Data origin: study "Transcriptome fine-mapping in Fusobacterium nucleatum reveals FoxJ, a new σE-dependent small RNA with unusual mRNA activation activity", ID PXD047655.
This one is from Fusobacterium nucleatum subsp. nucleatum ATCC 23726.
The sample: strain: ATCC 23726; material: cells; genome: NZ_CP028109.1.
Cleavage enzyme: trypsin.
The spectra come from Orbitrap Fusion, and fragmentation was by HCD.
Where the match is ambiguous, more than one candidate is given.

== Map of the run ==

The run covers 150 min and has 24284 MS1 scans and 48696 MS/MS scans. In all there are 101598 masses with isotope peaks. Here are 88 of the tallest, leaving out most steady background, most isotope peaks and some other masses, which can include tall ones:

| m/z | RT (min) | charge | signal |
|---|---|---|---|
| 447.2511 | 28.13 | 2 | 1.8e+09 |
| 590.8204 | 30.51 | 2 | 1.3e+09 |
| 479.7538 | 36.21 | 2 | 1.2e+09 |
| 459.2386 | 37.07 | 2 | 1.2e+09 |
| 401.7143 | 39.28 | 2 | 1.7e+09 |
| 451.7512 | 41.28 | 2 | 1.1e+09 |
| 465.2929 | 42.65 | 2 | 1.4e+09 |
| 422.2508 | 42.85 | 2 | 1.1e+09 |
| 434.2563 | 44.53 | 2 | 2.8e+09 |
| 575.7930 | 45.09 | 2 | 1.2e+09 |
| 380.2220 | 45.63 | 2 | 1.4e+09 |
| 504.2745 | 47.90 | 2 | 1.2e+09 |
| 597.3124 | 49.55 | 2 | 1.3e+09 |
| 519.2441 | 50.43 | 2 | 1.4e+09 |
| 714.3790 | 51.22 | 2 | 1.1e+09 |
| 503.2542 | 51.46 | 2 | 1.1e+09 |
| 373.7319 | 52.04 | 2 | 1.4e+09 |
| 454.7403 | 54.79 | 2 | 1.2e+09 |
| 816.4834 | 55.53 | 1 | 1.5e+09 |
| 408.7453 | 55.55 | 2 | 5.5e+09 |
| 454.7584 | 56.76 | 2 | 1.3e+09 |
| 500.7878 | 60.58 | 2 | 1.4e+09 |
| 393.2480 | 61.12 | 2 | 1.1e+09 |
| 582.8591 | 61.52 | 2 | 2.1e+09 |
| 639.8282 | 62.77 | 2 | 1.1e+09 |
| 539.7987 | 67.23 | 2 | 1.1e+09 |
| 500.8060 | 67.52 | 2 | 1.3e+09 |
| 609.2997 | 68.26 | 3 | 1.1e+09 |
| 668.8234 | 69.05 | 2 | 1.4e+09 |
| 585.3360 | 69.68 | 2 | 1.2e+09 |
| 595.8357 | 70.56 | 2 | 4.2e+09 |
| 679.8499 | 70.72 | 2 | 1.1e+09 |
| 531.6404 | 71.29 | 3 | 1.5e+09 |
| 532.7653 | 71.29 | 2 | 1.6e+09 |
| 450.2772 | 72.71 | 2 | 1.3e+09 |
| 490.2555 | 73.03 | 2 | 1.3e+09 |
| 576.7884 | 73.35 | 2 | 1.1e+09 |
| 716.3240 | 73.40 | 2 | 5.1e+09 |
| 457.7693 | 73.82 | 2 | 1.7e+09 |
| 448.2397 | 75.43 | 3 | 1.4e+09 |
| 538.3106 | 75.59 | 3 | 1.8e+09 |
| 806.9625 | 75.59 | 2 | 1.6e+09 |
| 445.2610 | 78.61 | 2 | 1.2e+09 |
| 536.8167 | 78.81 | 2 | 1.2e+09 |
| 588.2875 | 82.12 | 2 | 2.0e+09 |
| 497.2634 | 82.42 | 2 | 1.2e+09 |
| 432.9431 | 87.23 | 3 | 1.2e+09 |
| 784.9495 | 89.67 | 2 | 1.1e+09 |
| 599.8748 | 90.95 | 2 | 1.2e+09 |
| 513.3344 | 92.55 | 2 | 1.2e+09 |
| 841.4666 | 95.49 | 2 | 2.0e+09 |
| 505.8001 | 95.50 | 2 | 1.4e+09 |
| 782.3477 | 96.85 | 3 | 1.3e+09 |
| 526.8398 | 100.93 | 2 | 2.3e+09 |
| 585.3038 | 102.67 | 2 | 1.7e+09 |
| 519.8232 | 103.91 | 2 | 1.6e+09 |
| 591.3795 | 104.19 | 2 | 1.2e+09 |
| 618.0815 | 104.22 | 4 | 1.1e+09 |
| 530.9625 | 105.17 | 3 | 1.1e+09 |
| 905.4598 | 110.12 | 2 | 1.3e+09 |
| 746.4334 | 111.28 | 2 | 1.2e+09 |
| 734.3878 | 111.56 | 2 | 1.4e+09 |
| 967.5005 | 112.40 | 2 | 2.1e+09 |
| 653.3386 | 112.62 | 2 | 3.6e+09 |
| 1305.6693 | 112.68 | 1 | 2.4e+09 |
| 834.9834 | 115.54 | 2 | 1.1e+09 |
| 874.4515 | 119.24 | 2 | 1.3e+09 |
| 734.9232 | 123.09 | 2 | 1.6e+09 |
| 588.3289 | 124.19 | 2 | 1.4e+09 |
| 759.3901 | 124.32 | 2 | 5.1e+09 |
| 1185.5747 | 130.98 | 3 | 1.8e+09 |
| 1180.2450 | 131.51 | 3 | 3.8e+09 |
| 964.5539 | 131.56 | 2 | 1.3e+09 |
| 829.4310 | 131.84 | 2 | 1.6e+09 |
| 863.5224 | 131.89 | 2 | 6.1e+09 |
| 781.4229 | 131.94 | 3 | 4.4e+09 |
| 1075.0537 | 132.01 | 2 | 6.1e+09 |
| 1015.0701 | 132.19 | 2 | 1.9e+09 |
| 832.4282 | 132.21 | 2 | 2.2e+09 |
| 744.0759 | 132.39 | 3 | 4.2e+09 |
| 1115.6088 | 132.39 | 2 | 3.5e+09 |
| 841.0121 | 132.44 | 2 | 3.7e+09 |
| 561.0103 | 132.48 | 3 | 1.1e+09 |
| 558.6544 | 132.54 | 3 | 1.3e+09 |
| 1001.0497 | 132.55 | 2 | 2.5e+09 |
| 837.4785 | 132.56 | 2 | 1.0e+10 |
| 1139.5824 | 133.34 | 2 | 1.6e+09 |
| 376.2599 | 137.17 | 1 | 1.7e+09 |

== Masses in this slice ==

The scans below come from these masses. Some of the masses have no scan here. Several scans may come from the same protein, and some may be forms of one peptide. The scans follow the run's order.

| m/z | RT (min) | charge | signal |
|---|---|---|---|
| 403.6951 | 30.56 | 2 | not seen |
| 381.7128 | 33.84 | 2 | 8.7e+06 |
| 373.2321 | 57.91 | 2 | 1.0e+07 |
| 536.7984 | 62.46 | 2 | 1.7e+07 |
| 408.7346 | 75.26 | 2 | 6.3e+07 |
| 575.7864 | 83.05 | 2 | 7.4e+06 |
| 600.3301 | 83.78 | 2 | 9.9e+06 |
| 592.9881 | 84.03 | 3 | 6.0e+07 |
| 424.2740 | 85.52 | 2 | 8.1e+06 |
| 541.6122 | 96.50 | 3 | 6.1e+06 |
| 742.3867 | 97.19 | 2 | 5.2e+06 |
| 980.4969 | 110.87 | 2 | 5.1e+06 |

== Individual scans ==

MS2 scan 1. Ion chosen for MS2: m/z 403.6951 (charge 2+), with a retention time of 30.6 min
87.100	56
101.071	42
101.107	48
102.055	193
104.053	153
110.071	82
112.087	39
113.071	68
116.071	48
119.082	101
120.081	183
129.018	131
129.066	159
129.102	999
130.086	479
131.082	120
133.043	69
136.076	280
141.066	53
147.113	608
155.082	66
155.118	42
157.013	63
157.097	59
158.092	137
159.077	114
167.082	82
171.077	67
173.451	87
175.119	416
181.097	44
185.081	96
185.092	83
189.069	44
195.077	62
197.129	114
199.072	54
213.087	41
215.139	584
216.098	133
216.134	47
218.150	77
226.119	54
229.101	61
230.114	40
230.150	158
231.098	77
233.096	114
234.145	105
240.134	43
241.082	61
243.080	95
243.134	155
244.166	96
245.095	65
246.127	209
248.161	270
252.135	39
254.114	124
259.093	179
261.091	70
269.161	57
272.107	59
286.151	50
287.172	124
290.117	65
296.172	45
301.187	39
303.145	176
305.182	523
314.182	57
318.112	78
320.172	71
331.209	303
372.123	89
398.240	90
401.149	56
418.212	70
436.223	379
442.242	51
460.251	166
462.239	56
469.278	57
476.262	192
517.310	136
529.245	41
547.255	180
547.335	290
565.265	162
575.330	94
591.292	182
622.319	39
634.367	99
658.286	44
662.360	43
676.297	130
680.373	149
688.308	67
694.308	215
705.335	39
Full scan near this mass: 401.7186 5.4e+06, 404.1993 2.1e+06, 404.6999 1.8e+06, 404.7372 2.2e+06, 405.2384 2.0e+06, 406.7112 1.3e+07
Peptide matches:
1. TNMEGVR, probability 90%
Source protein: AMP-binding enzyme (HMPREF0397_1293, D5RDK8)
Explained peaks: [(102.055, "imm(E)"), (104.053, "imm(M)"), (112.087, "imm(R-NH3)"), (158.092, "y1-NH3"), (175.119, "y1"), (199.072, "b2-NH3"), (216.098, "b2"), (314.182, "y3-NH3"), (331.209, "y3"), (442.242, "y4-H2O"), (460.251, "y4"), (591.292, "y5"), (688.308, "y6-NH3"), (705.335, "y6")]

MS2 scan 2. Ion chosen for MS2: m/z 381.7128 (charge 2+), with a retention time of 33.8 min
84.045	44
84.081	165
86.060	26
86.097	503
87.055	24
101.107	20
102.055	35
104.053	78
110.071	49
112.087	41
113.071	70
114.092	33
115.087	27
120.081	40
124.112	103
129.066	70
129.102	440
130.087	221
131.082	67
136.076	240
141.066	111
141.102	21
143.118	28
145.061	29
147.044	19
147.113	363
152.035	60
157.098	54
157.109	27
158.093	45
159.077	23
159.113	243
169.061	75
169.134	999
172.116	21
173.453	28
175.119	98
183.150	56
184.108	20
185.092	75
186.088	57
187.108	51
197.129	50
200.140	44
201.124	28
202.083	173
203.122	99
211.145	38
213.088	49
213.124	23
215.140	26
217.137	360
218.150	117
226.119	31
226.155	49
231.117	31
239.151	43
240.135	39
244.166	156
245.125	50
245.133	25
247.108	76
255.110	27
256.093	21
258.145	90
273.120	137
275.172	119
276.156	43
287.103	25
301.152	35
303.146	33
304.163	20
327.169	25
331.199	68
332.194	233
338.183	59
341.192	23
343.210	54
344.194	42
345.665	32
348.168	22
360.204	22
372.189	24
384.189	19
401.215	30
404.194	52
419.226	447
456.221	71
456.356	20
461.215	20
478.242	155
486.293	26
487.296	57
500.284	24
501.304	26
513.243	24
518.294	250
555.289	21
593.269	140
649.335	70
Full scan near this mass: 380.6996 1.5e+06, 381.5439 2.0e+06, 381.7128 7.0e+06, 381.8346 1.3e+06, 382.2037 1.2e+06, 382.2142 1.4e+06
Peptide matches:
1. LMVSGGAK, probability 99%
Source protein: AMP-binding enzyme (HMPREF0397_1293, D5RDK8)
Explained peaks: [(84.081, "imm(K-NH3)"), (86.097, "imm(L/I)"), (101.107, "imm(K)"), (104.053, "imm(M)"), (129.102, "y1-H2O"), (130.087, "y1-NH3"), (147.113, "y1"), (186.088, "internal GGA"), (200.140, "y2-H2O"), (201.124, "y2-NH3"), (202.083, "internal SGG"), (217.137, "a2"), (218.150, "y2"), (245.133, "b2"), (258.145, "y3-NH3"), (273.120, "internal SGGA"), (275.172, "y3"), (301.152, "internal VSGG"), (332.194, "y4"), (401.215, "y5-H2O"), (419.226, "y5"), (500.284, "y6-H2O"), (518.294, "y6"), (649.335, "y7")]

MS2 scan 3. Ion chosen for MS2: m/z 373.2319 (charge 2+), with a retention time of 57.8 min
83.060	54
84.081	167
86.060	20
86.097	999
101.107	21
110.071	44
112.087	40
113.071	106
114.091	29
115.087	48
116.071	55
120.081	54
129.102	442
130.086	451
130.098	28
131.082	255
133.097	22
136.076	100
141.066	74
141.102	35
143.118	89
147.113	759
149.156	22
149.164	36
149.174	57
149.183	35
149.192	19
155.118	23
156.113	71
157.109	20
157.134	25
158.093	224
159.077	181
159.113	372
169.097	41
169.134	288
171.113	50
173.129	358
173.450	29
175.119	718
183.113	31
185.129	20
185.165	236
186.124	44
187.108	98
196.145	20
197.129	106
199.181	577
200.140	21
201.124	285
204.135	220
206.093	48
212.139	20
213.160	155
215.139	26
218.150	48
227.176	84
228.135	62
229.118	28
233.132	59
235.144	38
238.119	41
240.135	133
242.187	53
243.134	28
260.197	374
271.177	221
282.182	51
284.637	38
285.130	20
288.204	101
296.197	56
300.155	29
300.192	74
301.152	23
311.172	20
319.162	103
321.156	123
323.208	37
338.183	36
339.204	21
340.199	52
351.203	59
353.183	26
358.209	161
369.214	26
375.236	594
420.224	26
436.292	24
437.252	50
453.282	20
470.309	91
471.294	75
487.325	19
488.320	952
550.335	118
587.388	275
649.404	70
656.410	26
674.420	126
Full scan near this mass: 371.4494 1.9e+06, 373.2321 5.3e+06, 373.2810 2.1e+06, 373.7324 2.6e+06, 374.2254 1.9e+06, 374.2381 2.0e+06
Peptide matches:
1. ASVLSIR, probability 99%
Source protein: ABC transporter, permease protein (dppC3, D5RBV1)
Explained peaks: [(86.097, "imm(L/I)"), (112.087, "imm(R-NH3)"), (131.082, "a2"), (141.066, "b2-H2O"), (157.109, "y1-H2O"), (158.093, "y1-NH3"), (159.077, "b2"), (175.119, "y1"), (240.135, "b3-H2O"), (271.177, "y2-NH3"), (282.182, "internal SVL-H2O"), (288.204, "y2"), (300.192, "internal SVL"), (358.209, "y3-NH3"), (375.236, "y3"), (470.309, "y4-H2O"), (471.294, "y4-NH3"), (488.320, "y4"), (587.388, "y5"), (656.410, "y6-H2O"), (674.420, "y6")]

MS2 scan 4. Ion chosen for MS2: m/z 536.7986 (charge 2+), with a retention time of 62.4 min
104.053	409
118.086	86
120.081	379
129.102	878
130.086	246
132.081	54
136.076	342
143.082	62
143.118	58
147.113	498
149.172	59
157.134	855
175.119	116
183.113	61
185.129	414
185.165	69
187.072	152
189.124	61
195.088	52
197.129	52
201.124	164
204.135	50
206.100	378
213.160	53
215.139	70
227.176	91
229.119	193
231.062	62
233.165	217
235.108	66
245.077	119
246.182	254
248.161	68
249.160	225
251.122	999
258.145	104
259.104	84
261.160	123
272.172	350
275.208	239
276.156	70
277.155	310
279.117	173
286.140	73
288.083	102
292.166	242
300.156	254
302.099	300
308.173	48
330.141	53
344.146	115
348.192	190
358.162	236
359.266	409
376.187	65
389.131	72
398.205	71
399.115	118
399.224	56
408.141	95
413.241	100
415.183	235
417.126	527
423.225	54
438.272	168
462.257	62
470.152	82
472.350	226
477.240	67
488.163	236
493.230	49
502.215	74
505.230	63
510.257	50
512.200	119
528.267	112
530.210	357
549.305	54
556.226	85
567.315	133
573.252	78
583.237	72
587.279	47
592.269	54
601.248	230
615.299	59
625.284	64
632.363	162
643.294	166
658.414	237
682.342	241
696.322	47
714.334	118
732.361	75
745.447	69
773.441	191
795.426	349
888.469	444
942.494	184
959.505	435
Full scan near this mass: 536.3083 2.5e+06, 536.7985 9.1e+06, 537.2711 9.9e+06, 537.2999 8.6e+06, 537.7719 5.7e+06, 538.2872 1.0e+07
Peptide matches:
1. IADDGEILVK, probability 99%
Source protein: AMP-binding enzyme (HMPREF0397_1293, D5RDK8)
Explained peaks: [(129.102, "y1-H2O"), (130.086, "y1-NH3"), (147.113, "y1"), (157.134, "a2"), (185.129, "b2"), (246.182, "y2"), (288.083, "internal DDG"), (300.156, "b3"), (302.099, "internal ADD"), (359.266, "y3"), (413.241, "internal GEIL"), (415.183, "b4"), (417.126, "internal DDGE"), (472.350, "y4"), (573.252, "a6"), (583.237, "b6-H2O"), (601.248, "b6"), (658.414, "y6"), (696.322, "b7-H2O"), (714.334, "b7"), (773.441, "y7"), (888.469, "y8"), (959.505, "y9")]

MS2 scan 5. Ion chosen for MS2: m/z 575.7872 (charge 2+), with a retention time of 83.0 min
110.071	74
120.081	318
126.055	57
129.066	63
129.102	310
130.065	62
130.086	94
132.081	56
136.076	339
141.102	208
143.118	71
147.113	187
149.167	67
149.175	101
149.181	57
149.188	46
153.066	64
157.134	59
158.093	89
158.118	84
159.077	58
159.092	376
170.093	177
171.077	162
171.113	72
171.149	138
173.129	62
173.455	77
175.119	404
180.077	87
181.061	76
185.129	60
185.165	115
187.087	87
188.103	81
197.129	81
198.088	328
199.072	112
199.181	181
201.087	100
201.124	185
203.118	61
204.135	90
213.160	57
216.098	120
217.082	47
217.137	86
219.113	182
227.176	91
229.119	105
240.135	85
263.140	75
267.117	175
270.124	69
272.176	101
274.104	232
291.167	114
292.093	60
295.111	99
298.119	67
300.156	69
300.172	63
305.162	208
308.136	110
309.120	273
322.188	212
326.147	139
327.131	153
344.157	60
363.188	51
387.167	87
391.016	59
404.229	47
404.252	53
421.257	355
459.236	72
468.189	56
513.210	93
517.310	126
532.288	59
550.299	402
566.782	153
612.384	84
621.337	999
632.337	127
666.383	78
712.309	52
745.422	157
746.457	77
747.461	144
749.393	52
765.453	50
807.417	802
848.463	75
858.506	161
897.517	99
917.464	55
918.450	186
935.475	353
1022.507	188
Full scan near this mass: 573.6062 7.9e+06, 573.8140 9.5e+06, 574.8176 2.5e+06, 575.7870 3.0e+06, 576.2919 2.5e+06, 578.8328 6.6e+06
Peptide matches:
1. QSQWAEVFR, probability 99%
Source protein: ABC transporter, permease protein (dppC3, D5RBV1)
Explained peaks: [(120.081, "imm(F)"), (158.093, "y1-NH3"), (159.092, "imm(W)"), (175.119, "y1"), (188.103, "a2"), (198.088, "b2-H2O"), (199.072, "b2-NH3"), (201.087, "internal AE"), (201.124, "internal EV-CO"), (216.098, "b2"), (229.119, "internal EV"), (300.156, "internal AEV"), (305.162, "y2-NH3"), (322.188, "y2"), (326.147, "b3-H2O"), (327.131, "b3-NH3"), (344.157, "b3"), (387.167, "internal WAE"), (404.229, "y3-NH3"), (421.257, "y3"), (459.236, "y7-H2O^2+"), (513.210, "b4-NH3"), (532.288, "y4-H2O"), (550.299, "y4"), (566.782, "precursor-H2O^2+"), (621.337, "y5"), (712.309, "b6-H2O"), (807.417, "y6"), (917.464, "y7-H2O"), (918.450, "y7-NH3"), (935.475, "y7"), (1022.507, "y8")]

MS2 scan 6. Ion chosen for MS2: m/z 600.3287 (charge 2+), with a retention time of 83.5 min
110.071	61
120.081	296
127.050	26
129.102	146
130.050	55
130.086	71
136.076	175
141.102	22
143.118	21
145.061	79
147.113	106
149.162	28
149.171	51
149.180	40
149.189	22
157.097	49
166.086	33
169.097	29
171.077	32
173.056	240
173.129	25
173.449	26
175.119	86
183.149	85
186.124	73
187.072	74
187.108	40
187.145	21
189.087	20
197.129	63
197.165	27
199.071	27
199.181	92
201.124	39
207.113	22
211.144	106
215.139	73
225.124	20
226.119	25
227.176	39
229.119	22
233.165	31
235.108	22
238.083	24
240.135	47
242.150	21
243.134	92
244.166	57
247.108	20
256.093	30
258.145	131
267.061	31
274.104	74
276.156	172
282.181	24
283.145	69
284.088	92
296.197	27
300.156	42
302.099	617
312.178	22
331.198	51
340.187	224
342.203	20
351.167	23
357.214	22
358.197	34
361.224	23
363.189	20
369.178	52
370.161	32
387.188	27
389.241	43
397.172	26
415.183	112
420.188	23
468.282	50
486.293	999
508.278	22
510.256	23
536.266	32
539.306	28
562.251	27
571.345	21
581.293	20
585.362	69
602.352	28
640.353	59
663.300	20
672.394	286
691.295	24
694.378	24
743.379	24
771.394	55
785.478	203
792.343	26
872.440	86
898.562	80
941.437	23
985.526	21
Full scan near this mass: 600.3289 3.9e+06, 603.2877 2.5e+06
Peptide matches:
1. DGELISVPLEK, probability 99%
Source protein: DUF374 domain-containing protein (HMPREF0397_1748, D5REW3)
Explained peaks: [(129.102, "y1-H2O"), (130.086, "y1-NH3"), (145.061, "a2"), (147.113, "y1"), (169.097, "internal SV-H2O"), (173.056, "b2"), (173.129, "internal IS-CO"), (183.149, "internal PL-CO"), (187.072, "internal GE"), (187.108, "internal SV"), (197.129, "internal VP"), (199.181, "internal LI-CO"), (201.124, "internal IS"), (211.144, "internal PL"), (215.139, "internal EL-CO"), (225.124, "internal EL-H2O"), (227.176, "internal LI"), (243.134, "internal EL"), (258.145, "y2-H2O"), (274.104, "a3"), (276.156, "y2"), (284.088, "b3-H2O"), (300.156, "internal GEL"), (302.099, "b3"), (340.187, "internal PLE"), (387.188, "a4"), (389.241, "y3"), (397.172, "b4-H2O"), (415.183, "b4"), (468.282, "y4-H2O"), (486.293, "y4"), (510.256, "b5-H2O"), (585.362, "y5"), (672.394, "y6"), (785.478, "y7"), (898.562, "y8")]

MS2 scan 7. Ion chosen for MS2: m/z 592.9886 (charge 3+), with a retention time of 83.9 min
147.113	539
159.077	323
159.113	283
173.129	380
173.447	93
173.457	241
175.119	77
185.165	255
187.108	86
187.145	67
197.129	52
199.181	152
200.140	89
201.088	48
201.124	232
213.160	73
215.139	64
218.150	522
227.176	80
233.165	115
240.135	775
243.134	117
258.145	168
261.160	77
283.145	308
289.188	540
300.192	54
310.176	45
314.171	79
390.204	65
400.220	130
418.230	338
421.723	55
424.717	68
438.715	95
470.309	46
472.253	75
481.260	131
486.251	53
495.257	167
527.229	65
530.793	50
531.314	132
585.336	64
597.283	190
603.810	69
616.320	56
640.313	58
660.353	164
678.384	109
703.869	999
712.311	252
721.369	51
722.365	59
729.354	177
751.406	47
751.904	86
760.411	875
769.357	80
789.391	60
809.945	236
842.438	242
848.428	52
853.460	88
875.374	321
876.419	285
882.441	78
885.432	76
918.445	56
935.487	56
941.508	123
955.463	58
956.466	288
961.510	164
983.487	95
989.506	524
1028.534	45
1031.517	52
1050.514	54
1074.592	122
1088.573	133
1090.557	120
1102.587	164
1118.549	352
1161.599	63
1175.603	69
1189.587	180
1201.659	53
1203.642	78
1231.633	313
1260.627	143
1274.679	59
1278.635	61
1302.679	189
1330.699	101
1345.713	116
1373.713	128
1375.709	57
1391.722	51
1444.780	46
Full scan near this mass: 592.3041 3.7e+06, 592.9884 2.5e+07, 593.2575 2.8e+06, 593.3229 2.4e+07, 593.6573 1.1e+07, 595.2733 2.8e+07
Peptide matches:
1. ASVLSIRDQEFIEAAK, probability 99%
Source protein: ABC transporter, permease protein (dppC3, D5RBV1)
Explained peaks: [(147.113, "y1"), (159.077, "b2"), (159.113, "internal SV-CO"), (185.165, "internal VL-CO"), (187.108, "internal SV"), (200.140, "y2-H2O"), (201.088, "internal EA"), (201.124, "y2-NH3"), (213.160, "internal VL"), (215.139, "internal IE-CO"), (218.150, "y2"), (233.165, "internal FI-CO"), (240.135, "b3-H2O"), (243.134, "internal IE"), (258.145, "b3"), (261.160, "internal FI"), (289.188, "y3"), (300.192, "internal SVL"), (314.171, "internal IEA"), (390.204, "internal EFI"), (400.220, "y4-H2O"), (418.230, "y4"), (470.309, "internal LSIR"), (472.253, "internal SIRD"), (531.314, "y5"), (603.810, "y10^2+"), (660.353, "y11^2+"), (678.384, "y6"), (703.869, "y12^2+"), (751.406, "y13-H2O^2+"), (751.904, "y13-NH3^2+"), (760.411, "y13^2+"), (809.945, "y14^2+"), (853.460, "y15^2+"), (935.487, "y8"), (1050.514, "y9"), (1189.587, "y10-NH3"), (1302.679, "y11-NH3")]

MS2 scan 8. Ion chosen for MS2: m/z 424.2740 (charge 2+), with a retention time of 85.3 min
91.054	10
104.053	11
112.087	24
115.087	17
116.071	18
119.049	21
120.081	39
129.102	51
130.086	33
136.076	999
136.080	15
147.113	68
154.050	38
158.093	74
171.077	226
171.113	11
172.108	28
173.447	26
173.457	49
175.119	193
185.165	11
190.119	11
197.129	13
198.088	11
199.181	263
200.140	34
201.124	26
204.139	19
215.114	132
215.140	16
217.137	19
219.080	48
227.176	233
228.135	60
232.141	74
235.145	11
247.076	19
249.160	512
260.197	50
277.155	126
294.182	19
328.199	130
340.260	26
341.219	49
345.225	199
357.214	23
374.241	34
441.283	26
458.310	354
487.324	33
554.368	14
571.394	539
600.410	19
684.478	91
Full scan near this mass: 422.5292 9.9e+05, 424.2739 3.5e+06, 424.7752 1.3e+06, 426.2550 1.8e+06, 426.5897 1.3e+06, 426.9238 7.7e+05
Peptide matches:
1. YLIIIGR, probability 99%
Source protein: AMP-binding enzyme (HMPREF0397_1293, D5RDK8)
Explained peaks: [(112.087, "imm(R-NH3)"), (136.076, "imm(Y)"), (158.093, "y1-NH3"), (171.113, "internal IG"), (175.119, "y1"), (199.181, "internal LI-CO"), (215.114, "y2-NH3"), (227.176, "internal LI"), (232.141, "y2"), (249.160, "a2"), (277.155, "b2"), (328.199, "y3-NH3"), (340.260, "internal LII"), (345.225, "y3"), (441.283, "y4-NH3"), (458.310, "y4"), (554.368, "y5-NH3"), (571.394, "y5"), (684.478, "y6")]

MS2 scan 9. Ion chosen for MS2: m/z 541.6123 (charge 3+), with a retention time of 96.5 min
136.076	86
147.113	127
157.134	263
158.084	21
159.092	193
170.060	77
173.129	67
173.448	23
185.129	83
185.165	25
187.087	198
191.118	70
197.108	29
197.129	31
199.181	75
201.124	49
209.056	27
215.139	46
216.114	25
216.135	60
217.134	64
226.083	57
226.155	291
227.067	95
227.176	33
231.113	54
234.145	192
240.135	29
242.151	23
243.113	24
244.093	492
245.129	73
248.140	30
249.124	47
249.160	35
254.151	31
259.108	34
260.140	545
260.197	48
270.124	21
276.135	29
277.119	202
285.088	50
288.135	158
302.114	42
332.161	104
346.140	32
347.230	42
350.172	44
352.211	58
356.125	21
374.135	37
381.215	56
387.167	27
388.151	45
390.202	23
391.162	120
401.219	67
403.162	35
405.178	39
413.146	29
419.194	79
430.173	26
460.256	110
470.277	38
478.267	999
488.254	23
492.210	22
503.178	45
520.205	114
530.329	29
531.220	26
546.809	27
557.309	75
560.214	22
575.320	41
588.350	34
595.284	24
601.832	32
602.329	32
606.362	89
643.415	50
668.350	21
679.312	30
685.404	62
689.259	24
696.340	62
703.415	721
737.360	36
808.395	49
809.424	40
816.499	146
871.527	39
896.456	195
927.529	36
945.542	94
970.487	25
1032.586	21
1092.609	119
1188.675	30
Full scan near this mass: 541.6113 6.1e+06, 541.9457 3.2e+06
Peptide matches:
1. TWDQFEIPKPFSK, probability 99%
Source protein: DUF374 domain-containing protein (HMPREF0397_1748, D5REW3)
Explained peaks: [(147.113, "y1"), (159.092, "imm(W)"), (216.135, "y2-H2O"), (217.134, "internal PF-CO"), (226.155, "internal PK"), (234.145, "y2"), (244.093, "internal DQ"), (245.129, "internal PF"), (248.140, "internal QF-CO"), (249.124, "internal FE-CO"), (259.108, "internal FE-H2O"), (260.140, "a2"), (270.124, "b2-H2O"), (276.135, "internal QF"), (277.119, "internal FE"), (288.135, "b2"), (302.114, "internal WD"), (332.161, "internal PFS"), (352.211, "y6^2+"), (381.215, "y3"), (387.167, "internal QFE-H2O"), (390.202, "internal FEI"), (391.162, "internal DQF"), (403.162, "b3"), (405.178, "internal QFE"), (430.173, "internal WDQ"), (460.256, "y4-H2O"), (470.277, "internal PKPF"), (478.267, "y4"), (520.205, "internal DQFE"), (531.220, "b4"), (546.809, "y9^2+"), (557.309, "internal PKPFS"), (588.350, "y5-H2O"), (601.832, "y10-H2O^2+"), (602.329, "y10-NH3^2+"), (606.362, "y5"), (668.350, "y11^2+"), (685.404, "y6-H2O"), (703.415, "y6"), (816.499, "y7"), (927.529, "y8-H2O"), (945.542, "y8"), (1092.609, "y9")]

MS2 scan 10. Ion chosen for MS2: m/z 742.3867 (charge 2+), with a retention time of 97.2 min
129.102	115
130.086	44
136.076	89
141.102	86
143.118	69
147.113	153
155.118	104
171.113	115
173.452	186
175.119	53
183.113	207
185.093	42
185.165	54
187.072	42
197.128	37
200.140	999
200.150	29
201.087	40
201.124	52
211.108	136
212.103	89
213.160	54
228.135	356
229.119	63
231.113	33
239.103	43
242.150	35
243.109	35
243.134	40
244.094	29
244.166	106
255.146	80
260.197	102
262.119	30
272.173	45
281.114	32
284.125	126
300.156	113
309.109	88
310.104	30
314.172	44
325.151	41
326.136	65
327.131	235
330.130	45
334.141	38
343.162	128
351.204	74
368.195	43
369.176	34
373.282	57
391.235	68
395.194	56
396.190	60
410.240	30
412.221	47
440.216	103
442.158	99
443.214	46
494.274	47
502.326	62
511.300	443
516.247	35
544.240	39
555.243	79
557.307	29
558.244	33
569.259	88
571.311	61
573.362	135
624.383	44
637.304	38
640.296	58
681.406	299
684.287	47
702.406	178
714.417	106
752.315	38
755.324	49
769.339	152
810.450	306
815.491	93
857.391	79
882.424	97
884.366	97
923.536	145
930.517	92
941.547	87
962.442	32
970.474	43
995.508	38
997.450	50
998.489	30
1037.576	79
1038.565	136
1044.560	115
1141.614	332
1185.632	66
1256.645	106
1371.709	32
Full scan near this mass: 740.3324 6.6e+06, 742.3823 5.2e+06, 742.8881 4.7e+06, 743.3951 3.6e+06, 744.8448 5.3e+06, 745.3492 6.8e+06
Peptide matches:
1. NIDPNDIEAEIIK, probability 99%
Source protein: AMP-binding enzyme (HMPREF0397_1293, D5RDK8)
Explained peaks: [(129.102, "y1-H2O"), (130.086, "y1-NH3"), (147.113, "y1"), (200.140, "a2"), (211.108, "b2-NH3"), (228.135, "b2"), (260.197, "y2"), (314.172, "internal IEA"), (325.151, "b3-H2O"), (326.136, "b3-NH3"), (327.131, "internal DPN"), (330.130, "internal EAE"), (343.162, "b3"), (373.282, "y3"), (412.221, "a4"), (440.216, "b4"), (442.158, "internal DPND"), (443.214, "internal IEAE"), (502.326, "y4"), (569.259, "internal PNDIE"), (571.311, "y10^2+"), (573.362, "y5"), (640.296, "internal PNDIEA"), (702.406, "y6"), (815.491, "y7"), (930.517, "y8"), (1044.560, "y9"), (1141.614, "y10"), (1256.645, "y11")]

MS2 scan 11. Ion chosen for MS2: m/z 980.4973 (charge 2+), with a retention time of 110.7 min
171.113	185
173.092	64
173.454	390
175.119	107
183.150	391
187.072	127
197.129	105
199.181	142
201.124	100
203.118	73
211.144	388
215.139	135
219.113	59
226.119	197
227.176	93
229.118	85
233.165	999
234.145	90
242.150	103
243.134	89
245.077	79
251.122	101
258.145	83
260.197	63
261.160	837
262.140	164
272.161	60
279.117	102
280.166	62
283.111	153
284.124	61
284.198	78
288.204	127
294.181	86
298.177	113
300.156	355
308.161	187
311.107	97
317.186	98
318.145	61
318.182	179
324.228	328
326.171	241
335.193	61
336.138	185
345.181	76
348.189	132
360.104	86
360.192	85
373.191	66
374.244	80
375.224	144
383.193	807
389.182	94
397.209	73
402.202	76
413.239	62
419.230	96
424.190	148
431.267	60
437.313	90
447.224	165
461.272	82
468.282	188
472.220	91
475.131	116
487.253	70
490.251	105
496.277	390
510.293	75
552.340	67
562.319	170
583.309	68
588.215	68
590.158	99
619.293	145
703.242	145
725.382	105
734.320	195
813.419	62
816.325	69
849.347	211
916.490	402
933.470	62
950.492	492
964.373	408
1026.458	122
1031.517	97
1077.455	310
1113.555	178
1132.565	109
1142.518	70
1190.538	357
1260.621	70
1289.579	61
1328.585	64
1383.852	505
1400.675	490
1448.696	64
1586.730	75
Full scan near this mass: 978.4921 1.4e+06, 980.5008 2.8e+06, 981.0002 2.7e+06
Peptide matches:
1. IFLGEPILIDDDEDLDK, probability 99%
Source protein: DUF374 domain-containing protein (HMPREF0397_1748, D5REW3)
Explained peaks: [(233.165, "a2"), (261.160, "b2"), (262.140, "y2"), (284.124, "internal GEP"), (300.156, "internal LGE"), (318.182, "internal FLG"), (324.228, "internal PIL"), (360.104, "internal DDE"), (374.244, "b3"), (375.224, "y3"), (397.209, "internal LGEP"), (431.267, "b4"), (437.313, "internal PILI"), (447.224, "internal FLGE"), (475.131, "internal DDDE"), (490.251, "y4"), (552.340, "internal PILID"), (619.293, "y5"), (734.320, "y6"), (849.347, "y7"), (964.373, "y8"), (1077.455, "y9"), (1190.538, "y10"), (1400.675, "y12"), (1586.730, "y14")]

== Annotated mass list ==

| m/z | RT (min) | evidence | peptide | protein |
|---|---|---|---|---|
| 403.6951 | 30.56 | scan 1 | TNMEGVR | AMP-binding enzyme (D5RDK8) |
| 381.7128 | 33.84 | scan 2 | LMVSGGAK | AMP-binding enzyme (D5RDK8) |
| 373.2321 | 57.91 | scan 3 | ASVLSIR | dppC3 |
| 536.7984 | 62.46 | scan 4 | IADDGEILVK | AMP-binding enzyme (D5RDK8) |
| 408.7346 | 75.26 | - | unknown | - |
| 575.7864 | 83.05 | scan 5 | QSQWAEVFR | dppC3 |
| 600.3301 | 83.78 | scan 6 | DGELISVPLEK | DUF374 domain-containing protein (D5REW3) |
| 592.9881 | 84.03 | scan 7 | ASVLSIRDQEFIEAAK | dppC3 |
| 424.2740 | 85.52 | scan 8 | YLIIIGR | AMP-binding enzyme (D5RDK8) |
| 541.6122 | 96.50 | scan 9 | TWDQFEIPKPFSK | DUF374 domain-containing protein (D5REW3) |
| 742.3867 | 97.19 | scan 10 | NIDPNDIEAEIIK | AMP-binding enzyme (D5RDK8) |
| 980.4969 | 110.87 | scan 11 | IFLGEPILIDDDEDLDK | DUF374 domain-containing protein (D5REW3) |

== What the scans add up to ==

- Scans 1, 2, 4, 8 and 10: 5 peptides of AMP-binding enzyme (HMPREF0397_1293, D5RDK8). These scans cover residues 168-174, 291-298, 351-360, 397-403 and 415-427 of its 436 residues.
- Scans 3, 5 and 7: 3 peptides of ABC transporter, permease protein (dppC3, D5RBV1). These scans cover residues 9-17 and 171-186 of its 289 residues.
- Scans 6, 9 and 11: 3 peptides of DUF374 domain-containing protein (HMPREF0397_1748, D5REW3). These scans cover residues 72-82, 158-170 and 173-189 of its 207 residues.